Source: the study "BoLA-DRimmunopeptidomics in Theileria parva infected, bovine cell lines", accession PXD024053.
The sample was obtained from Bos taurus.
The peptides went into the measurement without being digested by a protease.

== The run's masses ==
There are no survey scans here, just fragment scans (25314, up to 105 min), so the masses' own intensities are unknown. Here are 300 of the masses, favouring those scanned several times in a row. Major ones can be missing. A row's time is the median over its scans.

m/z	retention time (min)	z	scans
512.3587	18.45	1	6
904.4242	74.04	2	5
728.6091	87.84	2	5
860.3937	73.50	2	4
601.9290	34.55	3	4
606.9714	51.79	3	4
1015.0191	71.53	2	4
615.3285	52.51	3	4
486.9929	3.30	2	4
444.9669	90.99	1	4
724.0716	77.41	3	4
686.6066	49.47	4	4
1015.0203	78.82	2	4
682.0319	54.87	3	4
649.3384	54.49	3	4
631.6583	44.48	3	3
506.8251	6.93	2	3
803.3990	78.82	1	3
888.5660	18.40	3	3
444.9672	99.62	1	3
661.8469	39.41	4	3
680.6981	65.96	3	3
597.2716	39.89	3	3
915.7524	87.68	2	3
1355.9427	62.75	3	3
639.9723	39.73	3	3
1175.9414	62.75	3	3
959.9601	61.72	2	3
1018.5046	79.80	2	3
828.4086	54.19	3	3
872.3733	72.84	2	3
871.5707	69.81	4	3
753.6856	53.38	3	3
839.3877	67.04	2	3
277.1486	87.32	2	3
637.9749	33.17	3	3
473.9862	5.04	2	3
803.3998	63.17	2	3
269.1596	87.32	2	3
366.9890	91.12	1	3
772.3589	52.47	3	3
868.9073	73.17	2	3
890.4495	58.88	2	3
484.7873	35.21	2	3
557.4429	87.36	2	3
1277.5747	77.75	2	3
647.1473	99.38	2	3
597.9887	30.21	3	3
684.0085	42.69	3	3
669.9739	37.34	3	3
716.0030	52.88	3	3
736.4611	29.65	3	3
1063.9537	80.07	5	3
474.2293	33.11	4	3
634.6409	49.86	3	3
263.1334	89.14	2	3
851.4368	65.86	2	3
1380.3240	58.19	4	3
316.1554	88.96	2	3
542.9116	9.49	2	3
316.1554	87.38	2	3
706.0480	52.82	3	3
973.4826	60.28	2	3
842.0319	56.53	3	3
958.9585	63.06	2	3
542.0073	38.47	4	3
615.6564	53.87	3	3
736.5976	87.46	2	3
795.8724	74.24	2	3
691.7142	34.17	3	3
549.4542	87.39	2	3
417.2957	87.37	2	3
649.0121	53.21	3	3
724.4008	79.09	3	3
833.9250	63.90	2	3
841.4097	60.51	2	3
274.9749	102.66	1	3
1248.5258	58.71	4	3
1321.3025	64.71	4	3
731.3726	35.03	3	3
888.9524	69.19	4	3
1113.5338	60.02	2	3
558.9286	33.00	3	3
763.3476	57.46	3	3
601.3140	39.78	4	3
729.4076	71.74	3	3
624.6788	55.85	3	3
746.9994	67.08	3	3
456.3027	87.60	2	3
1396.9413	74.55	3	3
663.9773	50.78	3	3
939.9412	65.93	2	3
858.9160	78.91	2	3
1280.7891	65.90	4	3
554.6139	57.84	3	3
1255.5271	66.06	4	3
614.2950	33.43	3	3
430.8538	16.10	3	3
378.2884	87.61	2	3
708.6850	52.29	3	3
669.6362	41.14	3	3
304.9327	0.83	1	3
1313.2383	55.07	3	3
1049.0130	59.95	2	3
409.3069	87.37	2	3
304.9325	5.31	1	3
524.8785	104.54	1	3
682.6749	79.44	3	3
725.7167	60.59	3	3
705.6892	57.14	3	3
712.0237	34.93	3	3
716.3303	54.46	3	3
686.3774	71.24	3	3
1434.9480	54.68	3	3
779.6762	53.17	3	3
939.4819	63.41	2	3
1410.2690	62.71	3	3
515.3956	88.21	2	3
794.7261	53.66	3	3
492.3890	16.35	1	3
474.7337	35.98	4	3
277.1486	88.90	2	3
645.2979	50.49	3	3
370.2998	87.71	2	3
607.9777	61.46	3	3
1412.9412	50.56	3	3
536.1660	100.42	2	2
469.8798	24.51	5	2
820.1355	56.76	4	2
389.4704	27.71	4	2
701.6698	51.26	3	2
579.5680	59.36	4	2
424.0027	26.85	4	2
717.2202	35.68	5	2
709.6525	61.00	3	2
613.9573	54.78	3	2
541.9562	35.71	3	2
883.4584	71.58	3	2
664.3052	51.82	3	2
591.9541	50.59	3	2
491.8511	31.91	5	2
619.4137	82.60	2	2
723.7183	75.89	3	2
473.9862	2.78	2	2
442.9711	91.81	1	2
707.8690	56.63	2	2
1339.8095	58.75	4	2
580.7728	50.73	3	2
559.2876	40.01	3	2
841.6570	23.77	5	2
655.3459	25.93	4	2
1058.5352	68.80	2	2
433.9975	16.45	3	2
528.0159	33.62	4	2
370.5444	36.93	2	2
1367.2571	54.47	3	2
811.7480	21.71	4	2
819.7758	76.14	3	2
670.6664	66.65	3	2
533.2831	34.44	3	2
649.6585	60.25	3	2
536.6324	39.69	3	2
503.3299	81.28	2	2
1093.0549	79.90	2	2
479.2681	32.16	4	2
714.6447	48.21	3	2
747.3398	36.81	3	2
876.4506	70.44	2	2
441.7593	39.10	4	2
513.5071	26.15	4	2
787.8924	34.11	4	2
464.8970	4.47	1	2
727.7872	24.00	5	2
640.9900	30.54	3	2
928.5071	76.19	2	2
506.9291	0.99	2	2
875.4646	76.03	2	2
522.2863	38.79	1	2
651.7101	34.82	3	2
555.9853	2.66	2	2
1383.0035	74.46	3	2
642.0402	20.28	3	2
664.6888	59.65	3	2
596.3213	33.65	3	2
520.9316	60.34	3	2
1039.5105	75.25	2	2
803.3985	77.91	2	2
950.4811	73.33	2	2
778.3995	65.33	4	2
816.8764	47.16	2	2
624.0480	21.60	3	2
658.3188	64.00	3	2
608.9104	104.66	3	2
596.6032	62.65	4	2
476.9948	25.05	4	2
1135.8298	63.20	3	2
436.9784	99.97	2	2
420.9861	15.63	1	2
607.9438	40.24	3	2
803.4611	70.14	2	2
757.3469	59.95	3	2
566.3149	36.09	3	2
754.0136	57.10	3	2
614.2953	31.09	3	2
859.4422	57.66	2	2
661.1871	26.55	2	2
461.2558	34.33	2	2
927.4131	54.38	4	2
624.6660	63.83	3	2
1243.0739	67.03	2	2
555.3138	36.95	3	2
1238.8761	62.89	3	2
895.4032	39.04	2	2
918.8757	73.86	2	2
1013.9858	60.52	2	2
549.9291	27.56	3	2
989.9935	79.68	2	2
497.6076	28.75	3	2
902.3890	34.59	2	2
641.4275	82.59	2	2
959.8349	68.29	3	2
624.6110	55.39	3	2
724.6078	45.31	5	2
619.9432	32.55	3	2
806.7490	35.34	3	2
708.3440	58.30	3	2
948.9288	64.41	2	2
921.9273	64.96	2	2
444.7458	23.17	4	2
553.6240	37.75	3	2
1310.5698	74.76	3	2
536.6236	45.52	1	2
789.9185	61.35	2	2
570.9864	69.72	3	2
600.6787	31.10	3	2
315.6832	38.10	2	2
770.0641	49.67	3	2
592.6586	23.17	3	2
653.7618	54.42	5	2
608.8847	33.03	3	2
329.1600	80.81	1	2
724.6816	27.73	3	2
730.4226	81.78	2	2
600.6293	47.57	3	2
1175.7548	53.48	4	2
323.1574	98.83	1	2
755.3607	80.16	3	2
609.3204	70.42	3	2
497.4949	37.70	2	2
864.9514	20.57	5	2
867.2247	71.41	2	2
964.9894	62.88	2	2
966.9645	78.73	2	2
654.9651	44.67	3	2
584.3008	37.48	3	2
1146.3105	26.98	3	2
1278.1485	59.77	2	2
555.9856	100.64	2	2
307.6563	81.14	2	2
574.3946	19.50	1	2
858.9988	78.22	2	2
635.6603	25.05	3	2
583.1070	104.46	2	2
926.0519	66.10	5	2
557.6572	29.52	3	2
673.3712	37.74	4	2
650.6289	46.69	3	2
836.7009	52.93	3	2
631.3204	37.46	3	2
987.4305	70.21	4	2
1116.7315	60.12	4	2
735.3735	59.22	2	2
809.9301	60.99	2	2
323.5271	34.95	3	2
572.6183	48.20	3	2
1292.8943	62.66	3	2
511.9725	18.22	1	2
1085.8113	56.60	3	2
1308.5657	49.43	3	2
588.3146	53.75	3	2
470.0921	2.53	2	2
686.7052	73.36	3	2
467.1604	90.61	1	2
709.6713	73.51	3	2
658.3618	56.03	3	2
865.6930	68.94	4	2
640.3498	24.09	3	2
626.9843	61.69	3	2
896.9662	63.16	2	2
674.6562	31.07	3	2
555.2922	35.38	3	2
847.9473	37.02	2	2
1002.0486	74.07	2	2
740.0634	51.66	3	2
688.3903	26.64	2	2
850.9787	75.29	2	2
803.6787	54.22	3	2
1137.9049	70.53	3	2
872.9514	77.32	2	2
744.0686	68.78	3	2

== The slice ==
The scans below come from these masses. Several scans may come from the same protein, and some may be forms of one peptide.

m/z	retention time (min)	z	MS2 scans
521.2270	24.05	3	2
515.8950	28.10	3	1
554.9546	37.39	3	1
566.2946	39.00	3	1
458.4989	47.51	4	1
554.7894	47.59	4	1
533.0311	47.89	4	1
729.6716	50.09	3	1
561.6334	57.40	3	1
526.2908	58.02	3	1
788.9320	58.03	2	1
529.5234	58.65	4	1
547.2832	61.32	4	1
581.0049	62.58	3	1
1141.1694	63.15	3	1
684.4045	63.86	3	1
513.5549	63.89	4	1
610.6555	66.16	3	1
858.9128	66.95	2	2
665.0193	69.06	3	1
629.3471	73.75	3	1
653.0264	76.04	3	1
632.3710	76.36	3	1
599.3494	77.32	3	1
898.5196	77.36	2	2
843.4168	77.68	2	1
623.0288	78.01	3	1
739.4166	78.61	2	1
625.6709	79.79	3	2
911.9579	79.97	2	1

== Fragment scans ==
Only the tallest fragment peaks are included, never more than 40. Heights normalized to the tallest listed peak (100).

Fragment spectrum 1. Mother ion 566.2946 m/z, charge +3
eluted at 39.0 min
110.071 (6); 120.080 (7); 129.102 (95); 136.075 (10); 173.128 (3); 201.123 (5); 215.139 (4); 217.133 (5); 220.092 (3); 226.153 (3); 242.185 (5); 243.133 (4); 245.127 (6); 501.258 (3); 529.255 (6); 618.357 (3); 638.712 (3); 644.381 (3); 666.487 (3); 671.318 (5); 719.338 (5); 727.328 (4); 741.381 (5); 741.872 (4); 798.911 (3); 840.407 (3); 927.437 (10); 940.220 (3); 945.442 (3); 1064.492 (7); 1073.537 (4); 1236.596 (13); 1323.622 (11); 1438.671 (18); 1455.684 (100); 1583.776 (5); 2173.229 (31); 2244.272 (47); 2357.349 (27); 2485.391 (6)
Peptide: IKPFFHSLSEKYSN
Match probability: 99%
Source protein: Thioredoxin (TXN, O97680)
Marked peaks: 110.071: Imm-H | 120.080: Imm-F | 136.075: Imm-Y | 220.092: y2 | 242.185: b2 | 529.255: internal PFFH | 719.338: y12-H2O++ | 727.328: y6 | 840.407: y7 | 927.437: y8 | 1064.492: y9 | 1455.684: y12 | 1583.776: y13

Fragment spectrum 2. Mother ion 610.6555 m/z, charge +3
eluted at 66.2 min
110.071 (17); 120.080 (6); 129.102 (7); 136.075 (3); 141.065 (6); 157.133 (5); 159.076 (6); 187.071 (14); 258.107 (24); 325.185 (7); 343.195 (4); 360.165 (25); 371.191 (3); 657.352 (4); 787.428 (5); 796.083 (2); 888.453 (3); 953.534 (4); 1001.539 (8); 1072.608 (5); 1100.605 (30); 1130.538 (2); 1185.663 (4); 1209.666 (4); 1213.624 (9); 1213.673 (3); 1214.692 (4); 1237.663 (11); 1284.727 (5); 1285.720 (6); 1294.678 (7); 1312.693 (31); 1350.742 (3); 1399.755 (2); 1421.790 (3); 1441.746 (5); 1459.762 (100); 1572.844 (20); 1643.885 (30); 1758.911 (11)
Peptide: ADAIFVQRDLELVHGF
Match probability: 90%
Source protein: Plasminogen activator inhibitor 1 (SERPINE1, P13909)
Marked peaks: 110.071: Imm-H | 120.080: Imm-F | 159.076: a2 | 187.071: b2 | 258.107: b3 | 343.195: a4 | 360.165: y3 | 371.191: b4 | 1213.624: y10 | 1294.678: y11-H2O | 1312.693: y11 | 1441.746: y12-H2O | 1459.762: y12 | 1572.844: y13 | 1643.885: y14 | 1758.911: y15

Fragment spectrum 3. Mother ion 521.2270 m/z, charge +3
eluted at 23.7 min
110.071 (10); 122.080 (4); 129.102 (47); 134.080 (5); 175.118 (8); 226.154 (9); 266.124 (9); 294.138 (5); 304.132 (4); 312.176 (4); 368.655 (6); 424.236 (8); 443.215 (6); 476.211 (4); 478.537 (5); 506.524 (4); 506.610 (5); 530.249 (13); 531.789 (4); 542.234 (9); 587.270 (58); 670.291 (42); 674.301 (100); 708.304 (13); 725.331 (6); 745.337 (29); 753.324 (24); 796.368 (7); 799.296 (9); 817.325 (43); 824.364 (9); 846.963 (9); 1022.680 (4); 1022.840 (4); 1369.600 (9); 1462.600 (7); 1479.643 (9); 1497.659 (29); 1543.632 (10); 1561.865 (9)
Peptide: AGHFEQM[Oxidation]ASGSMHR
Match probability: 99%
Source protein: Sulfhydryl oxidase (QSOX1, F1MM32)
Marked peaks: 110.071: Imm-H | 175.118: y1 | 266.124: b3 | 294.138: y5++ | 312.176: y2 | 443.215: y3 | 478.537: y12+++ | 530.249: y4 | 542.234: b5 | 587.270: y5 | 670.291: b6 | 674.301: y6 | 708.304: y12-H2O++ | 745.337: y7 | 753.324: b7-CH4SO | 817.325: b7 | 824.364: b8-CH4SO | 1369.600: y12-CH4SO

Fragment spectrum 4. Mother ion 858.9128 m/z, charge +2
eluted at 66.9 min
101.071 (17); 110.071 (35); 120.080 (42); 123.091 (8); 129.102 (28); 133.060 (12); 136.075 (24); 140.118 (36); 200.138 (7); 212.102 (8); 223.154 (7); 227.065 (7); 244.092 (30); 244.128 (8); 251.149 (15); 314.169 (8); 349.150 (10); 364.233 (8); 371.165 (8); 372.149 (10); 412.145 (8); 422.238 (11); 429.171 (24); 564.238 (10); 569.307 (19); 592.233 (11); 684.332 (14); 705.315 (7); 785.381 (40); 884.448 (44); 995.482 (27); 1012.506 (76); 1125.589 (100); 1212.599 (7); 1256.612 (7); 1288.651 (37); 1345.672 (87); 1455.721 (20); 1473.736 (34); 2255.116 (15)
Peptide: DQQGYIQVTDFGFAK
Match probability: 99%
Source protein: cAMP-dependent protein kinase catalytic subunit alpha (PRKACA, P00517)
Marked peaks: 101.071: Imm-Q | 120.080: Imm-F | 129.102: y1-H2O | 136.075: Imm-Y | 200.138: y2-H2O | 227.065: b2-NH3 | 244.092: b2 | 349.150: internal QGY | 372.149: b3 | 412.145: b4-NH3 | 422.238: y4 | 429.171: b4 | 564.238: a5 | 569.307: y5 | 592.233: b5 | 684.332: y6 | 705.315: b6 | 785.381: y7 | 884.448: y8 | 995.482: y9-NH3 | 1012.506: y9 | 1125.589: y10 | 1288.651: y11 | 1345.672: y12 | 1455.721: y13-H2O | 1473.736: y13

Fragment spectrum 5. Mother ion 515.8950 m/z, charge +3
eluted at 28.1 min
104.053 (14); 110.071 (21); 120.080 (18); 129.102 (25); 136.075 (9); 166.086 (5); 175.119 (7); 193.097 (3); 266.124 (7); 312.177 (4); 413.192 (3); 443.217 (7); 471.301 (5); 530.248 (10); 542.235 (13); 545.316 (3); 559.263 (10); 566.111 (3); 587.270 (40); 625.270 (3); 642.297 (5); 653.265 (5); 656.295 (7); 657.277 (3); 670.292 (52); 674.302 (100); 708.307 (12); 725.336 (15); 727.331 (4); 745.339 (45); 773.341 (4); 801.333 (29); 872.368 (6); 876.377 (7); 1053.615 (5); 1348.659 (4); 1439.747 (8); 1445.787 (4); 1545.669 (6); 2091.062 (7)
Relative to scan 3, the neutral mass is about 16.00 Da lighter. Shared peaks include that scan's b6, y1, y2, y3, y4, y5, y6 and y7. Moved by the same mass: that scan's b7 to 801.333.
Peptide: AGHFEQMASGSMHR
Match probability: 99%
Source protein: Sulfhydryl oxidase (QSOX1, F1MM32)
Marked peaks: 104.053: Imm-M | 110.071: Imm-H | 120.080: Imm-F | 175.119: y1 | 266.124: b3 | 312.177: y2 | 413.192: b4 | 443.217: y3 | 530.248: y4 | 542.235: b5 | 587.270: y5 | 642.297: a6 | 653.265: b6-NH3 | 656.295: y6-H2O | 657.277: y6-NH3 | 670.292: b6 | 674.302: y6 | 727.331: y7-H2O | 745.339: y7 | 773.341: p++ | 801.333: b7 | 872.368: b8 | 876.377: y8 | 1545.669: p

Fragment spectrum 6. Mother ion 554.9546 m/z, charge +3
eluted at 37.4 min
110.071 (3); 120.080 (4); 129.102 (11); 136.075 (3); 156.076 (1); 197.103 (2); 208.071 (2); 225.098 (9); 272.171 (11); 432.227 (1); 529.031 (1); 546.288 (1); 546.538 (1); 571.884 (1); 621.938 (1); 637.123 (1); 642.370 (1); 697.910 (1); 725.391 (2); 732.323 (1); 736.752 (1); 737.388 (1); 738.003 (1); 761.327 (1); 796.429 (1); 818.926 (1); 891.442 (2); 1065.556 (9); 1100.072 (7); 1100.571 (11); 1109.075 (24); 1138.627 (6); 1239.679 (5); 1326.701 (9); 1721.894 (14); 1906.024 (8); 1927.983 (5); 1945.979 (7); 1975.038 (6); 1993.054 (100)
Peptide: no confident match

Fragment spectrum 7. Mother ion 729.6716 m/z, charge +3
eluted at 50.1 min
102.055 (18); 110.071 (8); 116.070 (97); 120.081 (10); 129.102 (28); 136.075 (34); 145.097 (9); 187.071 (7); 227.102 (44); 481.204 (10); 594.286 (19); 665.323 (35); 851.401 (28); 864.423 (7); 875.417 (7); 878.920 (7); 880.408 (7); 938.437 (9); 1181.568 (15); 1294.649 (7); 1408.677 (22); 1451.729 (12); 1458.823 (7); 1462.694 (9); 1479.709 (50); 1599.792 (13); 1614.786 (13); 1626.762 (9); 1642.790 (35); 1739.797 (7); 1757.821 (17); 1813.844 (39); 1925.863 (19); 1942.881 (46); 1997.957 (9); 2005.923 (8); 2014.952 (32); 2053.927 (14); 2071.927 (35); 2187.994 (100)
Peptide: VEDHLAWSKDINAYNGEEP
Match probability: 99%
Source protein: Peroxiredoxin-6 (PRDX6, O77834)
Marked peaks: 102.055: Imm-E | 110.071: Imm-H | 116.070: y1 | 136.075: Imm-Y | 187.071: internal GE | 227.102: y2-H2O | 481.204: b4 | 594.286: b5 | 665.323: b6 | 851.401: b7 | 878.920: b15++ | 938.437: b8 | 1181.568: b10 | 1294.649: b11 | 1408.677: b12 | 1451.729: a13 | 1462.694: b13-NH3 | 1479.709: b13 | 1614.786: a14 | 1642.790: b14 | 1739.797: b15-NH3 | 1813.844: b16 | 1925.863: b17-NH3 | 1942.881: b17 | 2053.927: b18-H2O | 2071.927: b18

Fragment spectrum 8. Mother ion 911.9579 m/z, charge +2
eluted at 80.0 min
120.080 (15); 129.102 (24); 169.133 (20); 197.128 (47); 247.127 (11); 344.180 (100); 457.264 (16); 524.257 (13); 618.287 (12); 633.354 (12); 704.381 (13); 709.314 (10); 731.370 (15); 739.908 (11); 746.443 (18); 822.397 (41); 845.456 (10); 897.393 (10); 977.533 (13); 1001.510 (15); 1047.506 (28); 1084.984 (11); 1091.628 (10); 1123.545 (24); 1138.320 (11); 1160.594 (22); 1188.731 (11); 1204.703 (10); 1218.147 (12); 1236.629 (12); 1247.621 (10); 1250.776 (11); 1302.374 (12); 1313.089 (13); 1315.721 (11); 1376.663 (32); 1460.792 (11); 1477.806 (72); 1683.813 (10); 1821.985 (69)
Peptide: VEHLDDLPGALSELSDL
Match probability: 90%
Source protein: Hemoglobin subunit alpha (HBA, P01966) (or a close relative)
Marked peaks: 247.127: y2 | 524.257: b10++ | 709.314: b6 | 822.397: b7 | 1001.510: y10 | 1047.506: b10 | 1160.594: b11 | 1247.621: b12 | 1376.663: b13
Probable second peptide in the scan: APSSFQLLYDLKLPVE [z=2] - 344.180: y3 | 457.264: y4 | 618.287: b6 | 731.370: b7

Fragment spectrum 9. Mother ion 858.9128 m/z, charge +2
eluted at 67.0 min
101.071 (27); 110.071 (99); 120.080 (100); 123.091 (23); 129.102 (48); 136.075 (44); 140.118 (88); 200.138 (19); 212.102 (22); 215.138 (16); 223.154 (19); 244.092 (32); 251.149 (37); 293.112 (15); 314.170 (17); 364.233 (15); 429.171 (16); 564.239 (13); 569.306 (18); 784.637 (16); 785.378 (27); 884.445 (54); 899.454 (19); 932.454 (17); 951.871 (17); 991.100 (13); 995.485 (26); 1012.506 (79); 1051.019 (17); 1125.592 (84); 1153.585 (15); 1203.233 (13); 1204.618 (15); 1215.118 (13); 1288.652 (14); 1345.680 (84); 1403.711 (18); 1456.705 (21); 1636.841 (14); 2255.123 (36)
Same precursor as scan 4 and at about the same time. Recurring here: that scan's b4, y5, y7, y8, y9, y10, y11 and y12.
Peptide: DQQGYIQVTDFGFAK
Match probability: 99%
Source protein: cAMP-dependent protein kinase catalytic subunit alpha (PRKACA, P00517)
Marked peaks: 101.071: Imm-Q | 120.080: Imm-F | 129.102: y1-H2O | 136.075: Imm-Y | 200.138: y2-H2O | 244.092: b2 | 429.171: b4 | 569.306: y5 | 785.378: y7 | 884.445: y8 | 995.485: y9-NH3 | 1012.506: y9 | 1125.592: y10 | 1288.652: y11 | 1345.680: y12 | 1456.705: y13-NH3

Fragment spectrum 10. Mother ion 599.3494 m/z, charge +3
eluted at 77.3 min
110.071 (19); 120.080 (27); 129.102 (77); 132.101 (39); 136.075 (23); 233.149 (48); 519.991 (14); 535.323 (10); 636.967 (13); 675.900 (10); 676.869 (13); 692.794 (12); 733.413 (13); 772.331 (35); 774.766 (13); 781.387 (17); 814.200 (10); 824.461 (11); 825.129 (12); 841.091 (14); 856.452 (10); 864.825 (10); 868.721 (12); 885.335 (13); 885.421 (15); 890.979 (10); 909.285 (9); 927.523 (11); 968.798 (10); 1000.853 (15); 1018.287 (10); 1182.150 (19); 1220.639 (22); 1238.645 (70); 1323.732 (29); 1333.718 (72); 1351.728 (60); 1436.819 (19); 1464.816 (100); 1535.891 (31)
Peptide: DPVNFKLLSHSLLVTL
Match probability: 90%
Source protein: Hemoglobin subunit alpha (HBA, P01966) (or a close relative)
Marked peaks: 110.071: Imm-H | 120.080: Imm-F | 132.101: y1 | 233.149: y2 | 824.461: b15-NH3++ | 927.523: b8 | 1220.639: b11-H2O | 1238.645: b11 | 1323.732: a12 | 1333.718: b12-H2O | 1351.728: b12 | 1436.819: a13 | 1464.816: b13

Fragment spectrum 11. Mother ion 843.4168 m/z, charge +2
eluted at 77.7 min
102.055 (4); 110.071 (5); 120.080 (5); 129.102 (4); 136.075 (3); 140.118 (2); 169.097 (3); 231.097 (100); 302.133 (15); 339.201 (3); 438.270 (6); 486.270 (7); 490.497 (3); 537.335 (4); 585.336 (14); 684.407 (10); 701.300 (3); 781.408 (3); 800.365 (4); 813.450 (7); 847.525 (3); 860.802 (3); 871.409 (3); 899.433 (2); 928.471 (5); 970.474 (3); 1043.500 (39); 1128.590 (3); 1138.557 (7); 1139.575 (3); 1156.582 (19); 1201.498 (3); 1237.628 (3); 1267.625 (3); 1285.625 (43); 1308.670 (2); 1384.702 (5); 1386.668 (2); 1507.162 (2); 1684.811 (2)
Peptide: FPAAVVVEDDLEVAPD
Match probability: 99%
Source protein: Alpha-1,3-mannosyl-glycoprotein 2-beta-N-acetylglucosaminyltransferase (MGAT1, Q5E9I4)
Marked peaks: 102.055: Imm-E | 120.080: Imm-F | 169.097: internal PA | 231.097: y2 | 302.133: y3 | 339.201: internal PAAV | 438.270: internal PAAVV | 486.270: b5 | 537.335: internal PAAVVV | 585.336: b6 | 684.407: b7 | 813.450: b8 | 928.471: b9 | 1043.500: b10 | 1128.590: a11 | 1156.582: b11 | 1267.625: b12-H2O | 1285.625: b12 | 1384.702: b13

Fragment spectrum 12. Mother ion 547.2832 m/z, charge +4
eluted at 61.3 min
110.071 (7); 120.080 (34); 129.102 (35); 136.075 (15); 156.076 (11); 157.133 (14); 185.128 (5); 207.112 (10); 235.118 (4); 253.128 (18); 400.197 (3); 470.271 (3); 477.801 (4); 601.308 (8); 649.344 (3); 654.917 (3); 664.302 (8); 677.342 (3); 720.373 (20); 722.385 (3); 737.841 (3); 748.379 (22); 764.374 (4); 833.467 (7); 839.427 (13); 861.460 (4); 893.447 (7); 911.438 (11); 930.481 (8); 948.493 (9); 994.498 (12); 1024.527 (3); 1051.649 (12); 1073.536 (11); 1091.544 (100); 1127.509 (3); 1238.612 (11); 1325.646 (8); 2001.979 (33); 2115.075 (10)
Peptide: ALERMFLSFPTTKTYFPH
Match probability: 99%
Source protein: Hemoglobin subunit alpha (HBA, P01966) (or a close relative)
Marked peaks: 110.071: Imm-H | 120.080: Imm-F | 136.075: Imm-Y | 156.076: y1 | 157.133: a2 | 185.128: b2 | 235.118: y2-H2O | 253.128: y2 | 400.197: y3 | 470.271: b4 | 601.308: b5 | 664.302: y5 | 748.379: b6 | 833.467: a7 | 861.460: b7 | 893.447: y7 | 930.481: b8-H2O | 948.493: b8 | 994.498: y8 | 1073.536: y9-H2O | 1091.544: y9 | 1238.612: y10 | 1325.646: y11 | 2001.979: y16 | 2115.075: y17

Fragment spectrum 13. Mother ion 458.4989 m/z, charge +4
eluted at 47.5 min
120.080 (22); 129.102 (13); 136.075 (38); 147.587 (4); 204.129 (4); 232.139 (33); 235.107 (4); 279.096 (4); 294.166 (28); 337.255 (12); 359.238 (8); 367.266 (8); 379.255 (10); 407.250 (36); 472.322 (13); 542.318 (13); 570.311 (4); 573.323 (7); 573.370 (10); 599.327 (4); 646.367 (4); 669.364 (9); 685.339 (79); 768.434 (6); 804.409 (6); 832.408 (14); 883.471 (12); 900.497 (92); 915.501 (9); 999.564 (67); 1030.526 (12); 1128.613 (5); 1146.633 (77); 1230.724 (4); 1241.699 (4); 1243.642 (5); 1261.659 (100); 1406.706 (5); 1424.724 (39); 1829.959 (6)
Peptide: RHLYDFVGNIRLDGR
Match probability: 99%
Source protein: Probable phospholipid-transporting ATPase IA (ATP8A1, Q29449)
Marked peaks: 120.080: Imm-F | 136.075: Imm-Y | 147.587: b2++ | 204.129: b3++ | 232.139: y2 | 279.096: internal YD | 294.166: b2 | 379.255: a3 | 407.250: b3 | 542.318: a4 | 570.311: b4 | 599.327: y5-NH3 | 685.339: b5 | 804.409: a6 | 832.408: b6 | 883.471: y8-NH3 | 900.497: y8 | 999.564: y9 | 1128.613: y10-H2O | 1146.633: y10 | 1243.642: y11-H2O | 1261.659: y11 | 1406.706: y12-H2O | 1424.724: y12

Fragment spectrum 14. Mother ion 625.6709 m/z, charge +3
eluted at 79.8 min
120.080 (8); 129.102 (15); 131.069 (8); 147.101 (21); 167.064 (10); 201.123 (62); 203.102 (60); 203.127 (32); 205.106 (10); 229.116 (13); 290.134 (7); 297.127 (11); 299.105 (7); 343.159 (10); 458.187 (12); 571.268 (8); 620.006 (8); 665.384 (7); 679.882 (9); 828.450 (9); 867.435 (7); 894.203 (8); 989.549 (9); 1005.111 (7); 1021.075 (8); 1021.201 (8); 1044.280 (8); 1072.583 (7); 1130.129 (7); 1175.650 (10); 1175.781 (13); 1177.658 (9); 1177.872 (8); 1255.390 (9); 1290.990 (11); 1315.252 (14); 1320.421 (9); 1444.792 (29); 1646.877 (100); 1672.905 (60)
Peptide: DLDNILKFLKTHFSPS
Match probability: 90%
Source protein: Sulfhydryl oxidase (QSOX1, F1MM32)
Marked peaks: 120.080: Imm-F | 201.123: a2 | 203.102: y2 | 229.116: b2 | 290.134: y3 | 343.159: internal LDN | 458.187: b4 | 571.268: b5 | 828.450: b14-NH3++ | 1072.583: b9 | 1646.877: y14 | 1672.905: b14

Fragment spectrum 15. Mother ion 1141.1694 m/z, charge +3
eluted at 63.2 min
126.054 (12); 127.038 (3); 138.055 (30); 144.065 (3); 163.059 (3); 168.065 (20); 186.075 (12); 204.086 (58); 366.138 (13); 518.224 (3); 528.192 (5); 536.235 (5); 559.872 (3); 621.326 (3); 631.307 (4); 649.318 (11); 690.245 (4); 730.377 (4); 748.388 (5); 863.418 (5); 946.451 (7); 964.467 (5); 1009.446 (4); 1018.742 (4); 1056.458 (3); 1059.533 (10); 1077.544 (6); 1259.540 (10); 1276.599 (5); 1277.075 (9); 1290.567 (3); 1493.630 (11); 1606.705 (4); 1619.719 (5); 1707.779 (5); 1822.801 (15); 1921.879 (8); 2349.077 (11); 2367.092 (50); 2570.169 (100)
Peptide: unknown

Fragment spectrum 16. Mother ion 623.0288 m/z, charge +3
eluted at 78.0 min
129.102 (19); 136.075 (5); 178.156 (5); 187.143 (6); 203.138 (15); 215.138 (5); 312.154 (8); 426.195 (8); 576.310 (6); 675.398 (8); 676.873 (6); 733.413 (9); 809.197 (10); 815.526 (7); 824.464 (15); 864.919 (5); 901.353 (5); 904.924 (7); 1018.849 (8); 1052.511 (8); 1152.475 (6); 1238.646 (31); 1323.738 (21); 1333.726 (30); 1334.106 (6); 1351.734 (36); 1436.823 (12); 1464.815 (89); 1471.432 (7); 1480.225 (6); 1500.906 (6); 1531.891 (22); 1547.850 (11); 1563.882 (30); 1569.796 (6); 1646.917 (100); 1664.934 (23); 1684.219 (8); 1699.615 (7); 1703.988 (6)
Compared with scan 10, this peptide measures about 71.04 Da heavier. The peaks in common include that scan's b11, b12 and b13. Shifted by that mass: scan 10's y1 to 203.138 (y2 here).
Peptide: DPVNFKLLSHSLLVTLA
Match probability: 99%
Source protein: Hemoglobin subunit alpha (HBA, P01966) (or a close relative)
Marked peaks: 187.143: internal TL-CO | 203.138: y2 | 215.138: internal TL | 312.154: b3 | 426.195: b4 | 576.310: b10++ | 1238.646: b11 | 1323.738: a12 | 1333.726: b12-H2O | 1351.734: b12 | 1436.823: a13 | 1464.815: b13 | 1563.882: b14 | 1646.917: b15-H2O | 1664.934: b15

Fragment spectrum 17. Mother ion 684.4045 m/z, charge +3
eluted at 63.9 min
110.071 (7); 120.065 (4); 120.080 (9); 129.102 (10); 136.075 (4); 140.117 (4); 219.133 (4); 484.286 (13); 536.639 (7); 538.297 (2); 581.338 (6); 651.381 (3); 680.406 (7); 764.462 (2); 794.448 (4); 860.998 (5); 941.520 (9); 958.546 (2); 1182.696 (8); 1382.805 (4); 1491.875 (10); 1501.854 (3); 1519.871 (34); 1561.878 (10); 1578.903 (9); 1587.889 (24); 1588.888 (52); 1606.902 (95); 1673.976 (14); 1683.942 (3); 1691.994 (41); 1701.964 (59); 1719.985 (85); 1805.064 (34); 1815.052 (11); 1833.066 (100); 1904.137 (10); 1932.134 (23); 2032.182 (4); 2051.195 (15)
Peptide: LRVDPVNFKLLSHSLLVT
Match probability: 99%
Source protein: Hemoglobin subunit alpha (HBA, P01966) (or a close relative)
Marked peaks: 110.071: Imm-H | 120.065: y1 | 120.080: Imm-F | 219.133: y2 | 484.286: b4 | 581.338: b5 | 651.381: y6-H2O | 680.406: b6 | 794.448: b7 | 941.520: b8 | 1182.696: b10 | 1382.805: b12 | 1491.875: a13 | 1501.854: b13-H2O | 1519.871: b13 | 1578.903: a14 | 1588.888: b14-H2O | 1606.902: b14 | 1691.994: a15 | 1701.964: b15-H2O | 1719.985: b15 | 1805.064: a16 | 1815.052: b16-H2O | 1833.066: b16 | 1904.137: a17 | 1932.134: b17 | 2051.195: p

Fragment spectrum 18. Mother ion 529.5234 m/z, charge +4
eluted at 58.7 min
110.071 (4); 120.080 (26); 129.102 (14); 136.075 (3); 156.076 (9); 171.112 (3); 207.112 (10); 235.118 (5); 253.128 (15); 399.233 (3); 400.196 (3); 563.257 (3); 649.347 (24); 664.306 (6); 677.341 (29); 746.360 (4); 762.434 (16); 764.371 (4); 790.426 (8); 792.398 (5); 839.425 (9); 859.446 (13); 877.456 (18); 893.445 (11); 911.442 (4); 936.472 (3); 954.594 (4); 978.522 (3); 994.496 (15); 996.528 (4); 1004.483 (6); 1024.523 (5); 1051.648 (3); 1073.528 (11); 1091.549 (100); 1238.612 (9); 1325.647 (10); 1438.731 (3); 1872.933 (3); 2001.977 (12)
Relative to scan 12, this peptide measures about 71.04 Da lighter. Recurring here: that scan's y3, y5, y7, y8, y9, y10, y11 and y16. Shifted by that mass: scan 12's b4 to 399.233 (b3 here), b6 to 677.341 (b5 here), b7 to 790.426 (b6 here), b8 to 877.456 (b7 here).
Peptide: LERMFLSFPTTKTYFPH
Match probability: 99%
Source protein: Hemoglobin subunit alpha (HBA, P01966) (or a close relative)
Marked peaks: 110.071: Imm-H | 120.080: Imm-F | 136.075: Imm-Y | 156.076: y1 | 235.118: y2-H2O | 253.128: y2 | 399.233: b3 | 400.196: y3 | 563.257: y4 | 649.347: a5 | 664.306: y5 | 677.341: b5 | 762.434: a6 | 790.426: b6 | 792.398: y6 | 859.446: b7-H2O | 877.456: b7 | 893.445: y7 | 994.496: y8 | 996.528: a8 | 1024.523: b8 | 1073.528: y9-H2O | 1091.549: y9 | 1238.612: y10 | 1325.647: y11 | 1438.731: y12 | 1872.933: y15 | 2001.977: y16

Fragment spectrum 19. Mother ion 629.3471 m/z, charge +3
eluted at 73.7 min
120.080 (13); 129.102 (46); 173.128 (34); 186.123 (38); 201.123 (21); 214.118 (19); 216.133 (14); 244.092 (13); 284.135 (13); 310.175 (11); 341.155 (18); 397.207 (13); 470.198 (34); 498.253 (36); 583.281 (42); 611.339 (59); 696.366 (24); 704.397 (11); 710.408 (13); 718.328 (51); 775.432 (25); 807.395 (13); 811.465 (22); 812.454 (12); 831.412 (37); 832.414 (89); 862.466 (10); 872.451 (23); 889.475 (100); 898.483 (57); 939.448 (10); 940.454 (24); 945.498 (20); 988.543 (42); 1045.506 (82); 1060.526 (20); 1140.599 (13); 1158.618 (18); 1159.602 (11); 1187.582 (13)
Peptide: SLDKFLANVSTVLTSKY
Match probability: 99%
Source protein: Hemoglobin subunit alpha (HBA, P01966) (or a close relative)
Marked peaks: 120.080: Imm-F | 173.128: a2 | 186.123: internal NV-CO | 201.123: b2 | 214.118: internal NV | 216.133: internal SK | 310.175: y2 | 397.207: y3 | 498.253: y4 | 611.339: y5 | 704.397: b6 | 710.408: y6 | 775.432: b7 | 872.451: b8-NH3 | 889.475: b8 | 898.483: y8 | 988.543: b9 | 1158.618: b11-H2O | 1159.602: b11-NH3
Probable second peptide in the scan: AGAHYFAIIDQLIEGHQ [z=3] - 284.135: y2 | 341.155: y3 | 470.198: y4 | 583.281: y5 | 696.366: y6 | 718.328: b7 | 831.412: b8 | 939.448: y8 | 1187.582: b11

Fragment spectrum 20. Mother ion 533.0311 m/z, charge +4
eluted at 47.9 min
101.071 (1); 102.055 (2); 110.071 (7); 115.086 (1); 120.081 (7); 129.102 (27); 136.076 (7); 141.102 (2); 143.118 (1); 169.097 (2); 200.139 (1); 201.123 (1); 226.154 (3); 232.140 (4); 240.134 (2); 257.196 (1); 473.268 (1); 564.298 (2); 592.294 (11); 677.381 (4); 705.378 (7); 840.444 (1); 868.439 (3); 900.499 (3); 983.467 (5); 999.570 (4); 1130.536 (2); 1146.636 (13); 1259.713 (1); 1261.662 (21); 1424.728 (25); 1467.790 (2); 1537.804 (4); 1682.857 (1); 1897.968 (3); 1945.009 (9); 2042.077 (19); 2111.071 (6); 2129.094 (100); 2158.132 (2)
Relative to scan 13, the neutral mass is about 298.13 Da heavier. Shared peaks include that scan's y2, y8, y9, y10, y11 and y12. Shifted by that mass: that scan's b2 to 592.294 (b5 here), b3 to 705.378 (b6 here), b4 to 868.439 (b7 here), b5 to 983.467 (b8 here), b6 to 1130.536 (b9 here).
Peptide: SPNRHLYDFVGNIRLDGR
Match probability: 99%
Source protein: Probable phospholipid-transporting ATPase IA (ATP8A1, Q29449)
Marked peaks: 110.071: Imm-H | 120.081: Imm-F | 136.076: Imm-Y | 232.140: y2 | 564.298: a5 | 592.294: b5 | 677.381: a6 | 705.378: b6 | 840.444: a7 | 868.439: b7 | 900.499: y8 | 983.467: b8 | 999.570: y9 | 1130.536: b9 | 1146.636: y10 | 1261.662: y11 | 1424.728: y12 | 1537.804: y13 | 1897.968: b16 | 1945.009: y16 | 2042.077: y17 | 2129.094: p

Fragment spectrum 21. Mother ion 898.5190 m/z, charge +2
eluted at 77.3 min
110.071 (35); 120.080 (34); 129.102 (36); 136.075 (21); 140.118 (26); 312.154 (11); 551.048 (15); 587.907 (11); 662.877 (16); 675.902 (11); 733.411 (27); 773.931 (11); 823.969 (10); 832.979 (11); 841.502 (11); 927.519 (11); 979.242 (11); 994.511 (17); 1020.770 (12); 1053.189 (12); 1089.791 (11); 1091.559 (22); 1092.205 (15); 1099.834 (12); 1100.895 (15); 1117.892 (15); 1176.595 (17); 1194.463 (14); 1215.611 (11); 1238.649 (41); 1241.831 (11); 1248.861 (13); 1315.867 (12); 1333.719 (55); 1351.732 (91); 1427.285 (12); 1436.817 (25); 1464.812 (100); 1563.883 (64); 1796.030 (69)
The same neutral mass as scan 10, in a different charge state and at about the same time. The peaks in common include scan 10's b8, b11, b12 and b13.
Peptide: DPVNFKLLSHSLLVTL
Match probability: 90%
Source protein: Hemoglobin subunit alpha (HBA, P01966) (or a close relative)
Marked peaks: 110.071: Imm-H | 120.080: Imm-F | 312.154: b3 | 773.931: b14-NH3++ | 823.969: b15-H2O++ | 927.519: b8 | 1238.649: b11 | 1333.719: b12-H2O | 1351.732: b12 | 1436.817: a13 | 1464.812: b13 | 1563.883: b14 | 1796.030: p

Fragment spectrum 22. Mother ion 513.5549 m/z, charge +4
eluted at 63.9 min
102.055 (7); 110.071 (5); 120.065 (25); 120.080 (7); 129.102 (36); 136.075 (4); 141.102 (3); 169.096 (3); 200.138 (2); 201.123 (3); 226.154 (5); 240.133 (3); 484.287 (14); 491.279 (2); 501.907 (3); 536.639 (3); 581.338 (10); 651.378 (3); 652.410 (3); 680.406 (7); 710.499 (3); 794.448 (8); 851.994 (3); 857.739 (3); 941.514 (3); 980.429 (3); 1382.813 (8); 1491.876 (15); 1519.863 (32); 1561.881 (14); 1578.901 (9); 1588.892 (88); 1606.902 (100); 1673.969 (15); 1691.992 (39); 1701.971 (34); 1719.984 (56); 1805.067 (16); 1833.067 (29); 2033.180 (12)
Same neutral mass as scan 17, in a different charge state and at about the same time. The peaks in common include that scan's b7, b8, b12, b13, b14, b15, b16 and y1.
Peptide: LRVDPVNFKLLSHSLLVT
Match probability: 99%
Source protein: Hemoglobin subunit alpha (HBA, P01966) (or a close relative)
Marked peaks: 102.055: y1-H2O | 110.071: Imm-H | 120.065: y1 | 120.080: Imm-F | 201.123: y2-H2O | 484.287: b4 | 581.338: b5 | 651.378: y6-H2O | 652.410: a6 | 680.406: b6 | 794.448: b7 | 941.514: b8 | 1382.813: b12 | 1491.876: a13 | 1519.863: b13 | 1578.901: a14 | 1588.892: b14-H2O | 1606.902: b14 | 1691.992: a15 | 1701.971: b15-H2O | 1719.984: b15 | 1805.067: a16 | 1833.067: b16

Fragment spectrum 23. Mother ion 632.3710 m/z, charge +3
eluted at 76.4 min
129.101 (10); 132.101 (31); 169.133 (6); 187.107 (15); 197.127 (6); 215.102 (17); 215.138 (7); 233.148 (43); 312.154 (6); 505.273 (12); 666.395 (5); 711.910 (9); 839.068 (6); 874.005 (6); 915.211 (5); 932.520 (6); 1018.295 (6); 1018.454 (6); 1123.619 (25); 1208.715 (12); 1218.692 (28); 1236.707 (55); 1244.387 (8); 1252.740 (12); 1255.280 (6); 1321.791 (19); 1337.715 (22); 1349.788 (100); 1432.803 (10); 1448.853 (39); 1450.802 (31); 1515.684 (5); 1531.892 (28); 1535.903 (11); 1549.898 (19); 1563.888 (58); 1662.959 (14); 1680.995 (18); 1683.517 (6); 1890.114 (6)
Compared with scan 10, the neutral mass is about 99.06 Da heavier. The peaks in common include that scan's y1 and y2. Shifted by that mass: that scan's b11 to 1337.715 (b12 here), b12 to 1450.802 (b13 here), b13 to 1563.888 (b14 here).
Peptide: VDPVNFKLLSHSLLVTL
Match probability: 90%
Source protein: Hemoglobin subunit alpha (HBA, P01966) (or a close relative)
Marked peaks: 132.101: y1 | 187.107: a2 | 215.102: b2 | 215.138: y2-H2O | 233.148: y2 | 312.154: b3 | 1337.715: b12 | 1450.802: b13 | 1563.888: b14 | 1662.959: b15 | 1680.995: y15

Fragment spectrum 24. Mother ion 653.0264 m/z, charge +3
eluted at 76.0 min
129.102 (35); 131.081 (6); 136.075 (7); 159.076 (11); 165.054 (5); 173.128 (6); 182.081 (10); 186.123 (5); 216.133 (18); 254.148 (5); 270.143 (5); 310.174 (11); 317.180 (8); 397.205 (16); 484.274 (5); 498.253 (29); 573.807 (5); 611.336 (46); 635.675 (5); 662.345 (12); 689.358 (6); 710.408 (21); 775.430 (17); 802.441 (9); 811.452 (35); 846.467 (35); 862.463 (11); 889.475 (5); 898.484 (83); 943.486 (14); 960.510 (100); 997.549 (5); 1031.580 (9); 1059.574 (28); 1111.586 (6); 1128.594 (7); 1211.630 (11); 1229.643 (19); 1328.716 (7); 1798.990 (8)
Relative to scan 19, the neutral mass is about 71.04 Da heavier. The peaks in common include that scan's y2, y3, y4, y5, y6 and y8. Shifted by that mass: that scan's b6 to 775.430 (b7 here), b7 to 846.467 (b8 here), b8 to 960.510 (b9 here), b9 to 1059.574 (b10 here).
Peptide: ASLDKFLANVSTVLTSKY
Match probability: 99%
Source protein: Hemoglobin subunit alpha (HBA, P01966) (or a close relative)
Marked peaks: 131.081: a2 | 136.075: Imm-Y | 159.076: b2 | 182.081: y1 | 216.133: internal SK | 254.148: b3-H2O | 310.174: y2 | 317.180: internal TSK | 397.205: y3 | 498.253: y4 | 573.807: b11++ | 611.336: y5 | 662.345: b6 | 710.408: y6 | 775.430: b7 | 811.452: y7 | 846.467: b8 | 898.484: y8 | 943.486: b9-NH3 | 960.510: b9 | 997.549: y9 | 1031.580: a10 | 1059.574: b10 | 1111.586: y10 | 1128.594: b11-H2O | 1229.643: b12-H2O | 1328.716: b13-H2O | 1798.990: y16

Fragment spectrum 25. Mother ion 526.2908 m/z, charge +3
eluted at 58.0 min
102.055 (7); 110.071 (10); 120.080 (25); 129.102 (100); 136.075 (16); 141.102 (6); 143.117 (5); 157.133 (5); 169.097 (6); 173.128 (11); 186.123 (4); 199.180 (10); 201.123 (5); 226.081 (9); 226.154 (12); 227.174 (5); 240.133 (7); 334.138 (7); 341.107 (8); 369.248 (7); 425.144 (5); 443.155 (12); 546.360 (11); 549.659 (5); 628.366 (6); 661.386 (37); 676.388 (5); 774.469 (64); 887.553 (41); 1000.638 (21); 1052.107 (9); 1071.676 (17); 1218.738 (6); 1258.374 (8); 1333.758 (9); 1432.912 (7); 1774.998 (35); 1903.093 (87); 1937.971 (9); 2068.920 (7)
Peptide: ENDFALIIDGKTLK
Match probability: 99%
Source protein: Probable phospholipid-transporting ATPase IA (ATP8A1, Q29449)
Marked peaks: 102.055: a1 | 120.080: Imm-F | 129.102: y1-H2O | 226.081: b2-H2O | 334.138: internal DFA | 341.107: b3-H2O | 546.360: y5 | 661.386: y6 | 774.469: y7 | 887.553: y8 | 1000.638: y9 | 1071.676: y10 | 1218.738: y11 | 1333.758: y12

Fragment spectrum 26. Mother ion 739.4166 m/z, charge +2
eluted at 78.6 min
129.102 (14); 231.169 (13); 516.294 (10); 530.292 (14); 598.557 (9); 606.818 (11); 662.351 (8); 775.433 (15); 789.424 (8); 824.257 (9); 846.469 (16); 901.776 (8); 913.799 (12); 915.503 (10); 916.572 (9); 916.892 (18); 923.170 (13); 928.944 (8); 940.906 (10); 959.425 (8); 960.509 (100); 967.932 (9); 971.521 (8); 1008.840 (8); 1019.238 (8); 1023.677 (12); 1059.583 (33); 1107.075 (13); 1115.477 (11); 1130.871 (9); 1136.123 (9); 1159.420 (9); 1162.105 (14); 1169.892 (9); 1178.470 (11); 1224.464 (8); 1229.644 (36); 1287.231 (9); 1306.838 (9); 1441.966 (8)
Relative to scan 24, this peptide measures about 479.24 Da lighter. Recurring here: scan 24's b6, b7, b8, b9 and b10. Moved by the same mass: scan 24's y6 to 231.169 (y2 here).
Peptide: ASLDKFLANVSTVL
Match probability: 90%
Source protein: Hemoglobin subunit alpha (HBA, P01966) (or a close relative)
Marked peaks: 231.169: y2 | 530.292: b10++ | 662.351: b6 | 775.433: b7 | 846.469: b8 | 960.509: b9 | 1059.583: b10 | 1229.644: b12-H2O

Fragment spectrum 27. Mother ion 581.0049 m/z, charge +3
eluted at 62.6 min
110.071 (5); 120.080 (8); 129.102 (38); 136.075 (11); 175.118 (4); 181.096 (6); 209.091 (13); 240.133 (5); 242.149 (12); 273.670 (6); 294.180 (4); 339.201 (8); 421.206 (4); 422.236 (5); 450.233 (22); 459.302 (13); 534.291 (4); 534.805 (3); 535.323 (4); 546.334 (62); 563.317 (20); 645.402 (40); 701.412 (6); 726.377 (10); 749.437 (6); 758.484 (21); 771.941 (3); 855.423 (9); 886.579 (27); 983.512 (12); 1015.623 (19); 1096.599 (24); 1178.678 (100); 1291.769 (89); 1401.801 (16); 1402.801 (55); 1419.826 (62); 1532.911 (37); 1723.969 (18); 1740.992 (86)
Peptide: [Gln->pyro-Glu]-QPIQIYEKIVSGKVR
Match probability: 99%
Source protein: cAMP-dependent protein kinase catalytic subunit alpha (PRKACA, P00517) (or a close relative)
Marked peaks: 136.075: Imm-Y | 175.118: y1 | 181.096: a2 | 209.091: b2 | 242.149: internal IQ | 273.670: y5++ | 294.180: a3 | 339.201: internal PIQ | 421.206: internal YEK | 422.236: a4 | 450.233: b4 | 459.302: y4 | 534.291: internal IYEK | 535.323: a5 | 546.334: y5 | 563.317: b5 | 645.402: y6 | 701.412: y12-H2O++ | 726.377: b6 | 758.484: y7 | 855.423: b7 | 886.579: y8 | 983.512: b8 | 1015.623: y9 | 1096.599: b9 | 1178.678: y10 | 1291.769: y11 | 1402.801: y12-NH3 | 1419.826: y12 | 1532.911: y13 | 1740.992: p

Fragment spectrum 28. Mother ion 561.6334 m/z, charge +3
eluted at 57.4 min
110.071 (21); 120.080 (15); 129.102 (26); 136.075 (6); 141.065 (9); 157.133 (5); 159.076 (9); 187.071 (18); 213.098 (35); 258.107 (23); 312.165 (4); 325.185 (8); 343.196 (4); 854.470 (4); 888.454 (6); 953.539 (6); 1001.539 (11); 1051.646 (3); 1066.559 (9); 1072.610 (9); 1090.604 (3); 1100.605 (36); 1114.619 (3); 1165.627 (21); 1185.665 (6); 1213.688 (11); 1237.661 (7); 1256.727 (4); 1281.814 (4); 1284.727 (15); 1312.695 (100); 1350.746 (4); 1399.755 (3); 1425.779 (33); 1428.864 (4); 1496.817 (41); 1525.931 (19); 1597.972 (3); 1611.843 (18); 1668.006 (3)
Against scan 2, the neutral mass is about 147.07 Da lighter. Recurring here: scan 2's b2 and b3. Shifted by that mass: that scan's y3 to 213.098 (y2 here), y10 to 1066.559 (y9 here), y11 to 1165.627 (y10 here), y12 to 1312.695 (y11 here), y13 to 1425.779 (y12 here).
Peptide: ADAIFVQRDLELVHG
Match probability: 99%
Source protein: Plasminogen activator inhibitor 1 (SERPINE1, P13909)
Marked peaks: 110.071: Imm-H | 120.080: Imm-F | 159.076: a2 | 187.071: b2 | 213.098: y2 | 258.107: b3 | 312.165: y3 | 325.185: y6-H2O++ | 1066.559: y9 | 1165.627: y10 | 1312.695: y11 | 1425.779: y12 | 1496.817: y13 | 1611.843: y14

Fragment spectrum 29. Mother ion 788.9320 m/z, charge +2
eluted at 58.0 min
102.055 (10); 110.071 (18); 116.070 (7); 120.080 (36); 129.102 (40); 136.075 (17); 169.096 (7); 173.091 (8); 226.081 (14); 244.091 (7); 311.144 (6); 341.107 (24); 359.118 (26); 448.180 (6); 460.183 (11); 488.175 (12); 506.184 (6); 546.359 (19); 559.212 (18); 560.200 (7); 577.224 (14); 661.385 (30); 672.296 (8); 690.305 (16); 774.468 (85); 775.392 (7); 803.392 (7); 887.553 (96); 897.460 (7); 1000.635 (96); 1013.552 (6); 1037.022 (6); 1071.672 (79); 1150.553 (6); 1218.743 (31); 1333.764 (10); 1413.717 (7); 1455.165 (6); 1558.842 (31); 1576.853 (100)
The same neutral mass as scan 25, in a different charge state and at about the same time. The peaks in common include scan 25's y5, y6, y7, y8, y9, y10, y11 and y12.
Peptide: ENDFALIIDGKTLK
Match probability: 99%
Source protein: Probable phospholipid-transporting ATPase IA (ATP8A1, Q29449)
Marked peaks: 102.055: a1 | 120.080: Imm-F | 129.102: y1-H2O | 226.081: b2-H2O | 244.091: b2 | 341.107: b3-H2O | 359.118: b3 | 448.180: internal NDFA | 488.175: b4-H2O | 506.184: b4 | 546.359: y5 | 559.212: b5-H2O | 560.200: b5-NH3 | 577.224: b5 | 661.385: y6 | 672.296: b6-H2O | 690.305: b6 | 774.468: y7 | 775.392: a7 | 803.392: b7 | 887.553: y8 | 1000.635: y9 | 1071.672: y10 | 1218.743: y11 | 1333.764: y12 | 1413.717: b13-NH3 | 1576.853: p

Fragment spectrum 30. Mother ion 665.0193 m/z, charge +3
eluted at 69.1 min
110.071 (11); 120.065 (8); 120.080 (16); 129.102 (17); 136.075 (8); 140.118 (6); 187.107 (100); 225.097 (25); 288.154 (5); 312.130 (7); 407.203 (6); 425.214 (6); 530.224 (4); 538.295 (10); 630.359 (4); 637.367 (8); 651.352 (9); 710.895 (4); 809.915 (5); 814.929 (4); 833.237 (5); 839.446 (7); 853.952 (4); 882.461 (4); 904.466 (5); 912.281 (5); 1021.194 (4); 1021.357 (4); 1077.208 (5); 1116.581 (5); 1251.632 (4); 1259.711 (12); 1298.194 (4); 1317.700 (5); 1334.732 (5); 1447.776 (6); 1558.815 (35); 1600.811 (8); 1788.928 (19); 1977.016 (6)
Peptide: SHSLLVTLASHLPSDFTPA
Match probability: 99%
Source protein: Hemoglobin subunit alpha (HBA, P01966) (or a close relative)
Marked peaks: 110.071: Imm-H | 120.080: Imm-F | 187.107: y2 | 225.097: b2 | 288.154: y3 | 312.130: b3 | 407.203: b4-H2O | 425.214: b4 | 538.295: b5 | 630.359: b12++ | 637.367: b6 | 1259.711: b12 | 1558.815: b15 | 1788.928: b17-H2O

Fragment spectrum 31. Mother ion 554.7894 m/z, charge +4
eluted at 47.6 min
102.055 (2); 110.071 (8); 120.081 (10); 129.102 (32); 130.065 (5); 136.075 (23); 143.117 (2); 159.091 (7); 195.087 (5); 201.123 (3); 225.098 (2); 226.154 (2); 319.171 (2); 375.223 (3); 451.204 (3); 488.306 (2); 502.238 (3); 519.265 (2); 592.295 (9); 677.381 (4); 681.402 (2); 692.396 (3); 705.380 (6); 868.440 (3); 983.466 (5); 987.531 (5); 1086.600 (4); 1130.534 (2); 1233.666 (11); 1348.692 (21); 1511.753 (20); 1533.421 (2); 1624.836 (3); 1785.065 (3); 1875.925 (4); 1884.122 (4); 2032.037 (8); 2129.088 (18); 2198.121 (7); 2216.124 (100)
Relative to scan 20, this peptide measures about 87.03 Da heavier. Shared peaks include that scan's b5, b6, b7, b8 and b9. Shifted by that mass: scan 20's y2 to 319.171 (y3 here), y8 to 987.531 (y9 here), y9 to 1086.600 (y10 here), y10 to 1233.666 (y11 here), y11 to 1348.692 (y12 here).
Peptide: SPNRHLYDFVGNIRLDGRS
Match probability: 99%
Source protein: Probable phospholipid-transporting ATPase IA (ATP8A1, Q29449)
Marked peaks: 110.071: Imm-H | 120.081: Imm-F | 136.075: Imm-Y | 319.171: y3 | 592.295: b5 | 677.381: a6 | 705.380: b6 | 868.440: b7 | 983.466: b8 | 987.531: y9 | 1086.600: y10 | 1130.534: b9 | 1233.666: y11 | 1348.692: y12 | 1511.753: y13 | 1624.836: y14 | 2032.037: y17 | 2129.088: y18 | 2216.124: p

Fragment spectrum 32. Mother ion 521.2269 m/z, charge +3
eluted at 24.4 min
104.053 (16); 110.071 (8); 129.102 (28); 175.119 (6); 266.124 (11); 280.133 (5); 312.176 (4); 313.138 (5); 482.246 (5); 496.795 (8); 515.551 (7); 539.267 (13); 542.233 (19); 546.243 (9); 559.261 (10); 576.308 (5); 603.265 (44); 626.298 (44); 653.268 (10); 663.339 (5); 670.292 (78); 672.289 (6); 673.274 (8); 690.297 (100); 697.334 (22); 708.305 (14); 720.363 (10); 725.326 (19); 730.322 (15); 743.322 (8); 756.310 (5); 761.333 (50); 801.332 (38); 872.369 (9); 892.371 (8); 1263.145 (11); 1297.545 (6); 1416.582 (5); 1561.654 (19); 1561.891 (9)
The same precursor as scan 3. A modification may sit on another residue here, which would move the fragments between the two sites. Shared peaks include scan 3's b3, b5, b6, y1 and y2.
Peptide: AGHFEQMASGSM[Oxidation]HR
Match probability: 99%
Source protein: Sulfhydryl oxidase (QSOX1, F1MM32)
Marked peaks: 104.053: Imm-M | 110.071: Imm-H | 175.119: y1 | 266.124: b3 | 312.176: y2 | 482.246: y4-CH4SO | 515.551: p-NH3+++ | 539.267: y5-CH4SO | 542.233: b5 | 546.243: y4 | 603.265: y5 | 626.298: y6-CH4SO | 653.268: b6-NH3 | 670.292: b6 | 672.289: y6-H2O | 673.274: y6-NH3 | 690.297: y6 | 697.334: y7-CH4SO | 708.305: y12-H2O++ | 743.322: y7-H2O | 761.333: y7 | 801.332: b7 | 872.369: b8 | 892.371: y8 | 1416.582: y12-NH3 | 1561.654: p

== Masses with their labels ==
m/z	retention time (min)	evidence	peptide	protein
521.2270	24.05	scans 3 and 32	AGHFEQM[Oxidation]ASGSMHR	QSOX1
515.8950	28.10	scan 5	AGHFEQMASGSMHR	QSOX1
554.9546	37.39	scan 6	unlabelled	-
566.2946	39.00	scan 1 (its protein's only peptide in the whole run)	IKPFFHSLSEKYSN	TXN (rests on one peptide)
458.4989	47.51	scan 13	RHLYDFVGNIRLDGR	ATP8A1
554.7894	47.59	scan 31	SPNRHLYDFVGNIRLDGRS	ATP8A1
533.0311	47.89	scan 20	SPNRHLYDFVGNIRLDGR	ATP8A1
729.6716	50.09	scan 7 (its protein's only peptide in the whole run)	VEDHLAWSKDINAYNGEEP	PRDX6 (rests on one peptide)
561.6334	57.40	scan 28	ADAIFVQRDLELVHG	SERPINE1
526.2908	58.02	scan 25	ENDFALIIDGKTLK	ATP8A1
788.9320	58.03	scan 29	ENDFALIIDGKTLK	ATP8A1
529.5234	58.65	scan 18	LERMFLSFPTTKTYFPH	HBA (or a close relative)
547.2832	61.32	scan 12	ALERMFLSFPTTKTYFPH	HBA (or a close relative)
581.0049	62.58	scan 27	[Gln->pyro-Glu]-QPIQIYEKIVSGKVR	PRKACA (or a close relative)
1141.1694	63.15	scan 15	unlabelled	-
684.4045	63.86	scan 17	LRVDPVNFKLLSHSLLVT	HBA (or a close relative)
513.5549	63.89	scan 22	LRVDPVNFKLLSHSLLVT	HBA (or a close relative)
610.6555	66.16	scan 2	ADAIFVQRDLELVHGF	SERPINE1
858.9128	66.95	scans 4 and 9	DQQGYIQVTDFGFAK	PRKACA
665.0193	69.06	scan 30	SHSLLVTLASHLPSDFTPA	HBA (or a close relative)
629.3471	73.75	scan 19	SLDKFLANVSTVLTSKY	HBA (or a close relative)
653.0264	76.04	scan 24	ASLDKFLANVSTVLTSKY	HBA (or a close relative)
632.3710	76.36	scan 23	VDPVNFKLLSHSLLVTL	HBA (or a close relative)
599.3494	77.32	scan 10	DPVNFKLLSHSLLVTL	HBA (or a close relative)
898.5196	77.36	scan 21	DPVNFKLLSHSLLVTL	HBA (or a close relative)
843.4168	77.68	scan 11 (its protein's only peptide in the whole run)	FPAAVVVEDDLEVAPD	MGAT1 (rests on one peptide)
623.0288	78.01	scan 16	DPVNFKLLSHSLLVTLA	HBA (or a close relative)
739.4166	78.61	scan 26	ASLDKFLANVSTVL	HBA (or a close relative)
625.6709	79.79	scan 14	DLDNILKFLKTHFSPS	QSOX1
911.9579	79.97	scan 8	VEHLDDLPGALSELSDL	HBA (or a close relative)

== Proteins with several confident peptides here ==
- Scans 2 and 28: 2 peptides of Plasminogen activator inhibitor 1 (SERPINE1, P13909). These scans cover residues 117-132 of its 402 residues.
- Scans 3, 5, 14 and 32: 2 peptides of Sulfhydryl oxidase (QSOX1, F1MM32). These scans cover residues 454-467 and 524-539 of its 750 residues.
- Scans 4, 9 and 27: 2 peptides of cAMP-dependent protein kinase catalytic subunit alpha (PRKACA, P00517). These scans cover residues 176-190 and 243-257 of its 351 residues. 1 of the peptides could also come from a close relative.
- Scans 8, 10, 12, 16, 17, 18, 19, 21, 22, 23, 24, 26 and 30: 11 peptides of Hemoglobin subunit alpha (HBA, P01966). These scans cover residues 29-46, 71-87, 92-121 and 124-141 of its 142 residues.
- Scans 13, 20, 25, 29 and 31: 4 peptides of Probable phospholipid-transporting ATPase IA (ATP8A1, Q29449). These scans cover residues 223-241 and 722-735 of its 1149 residues.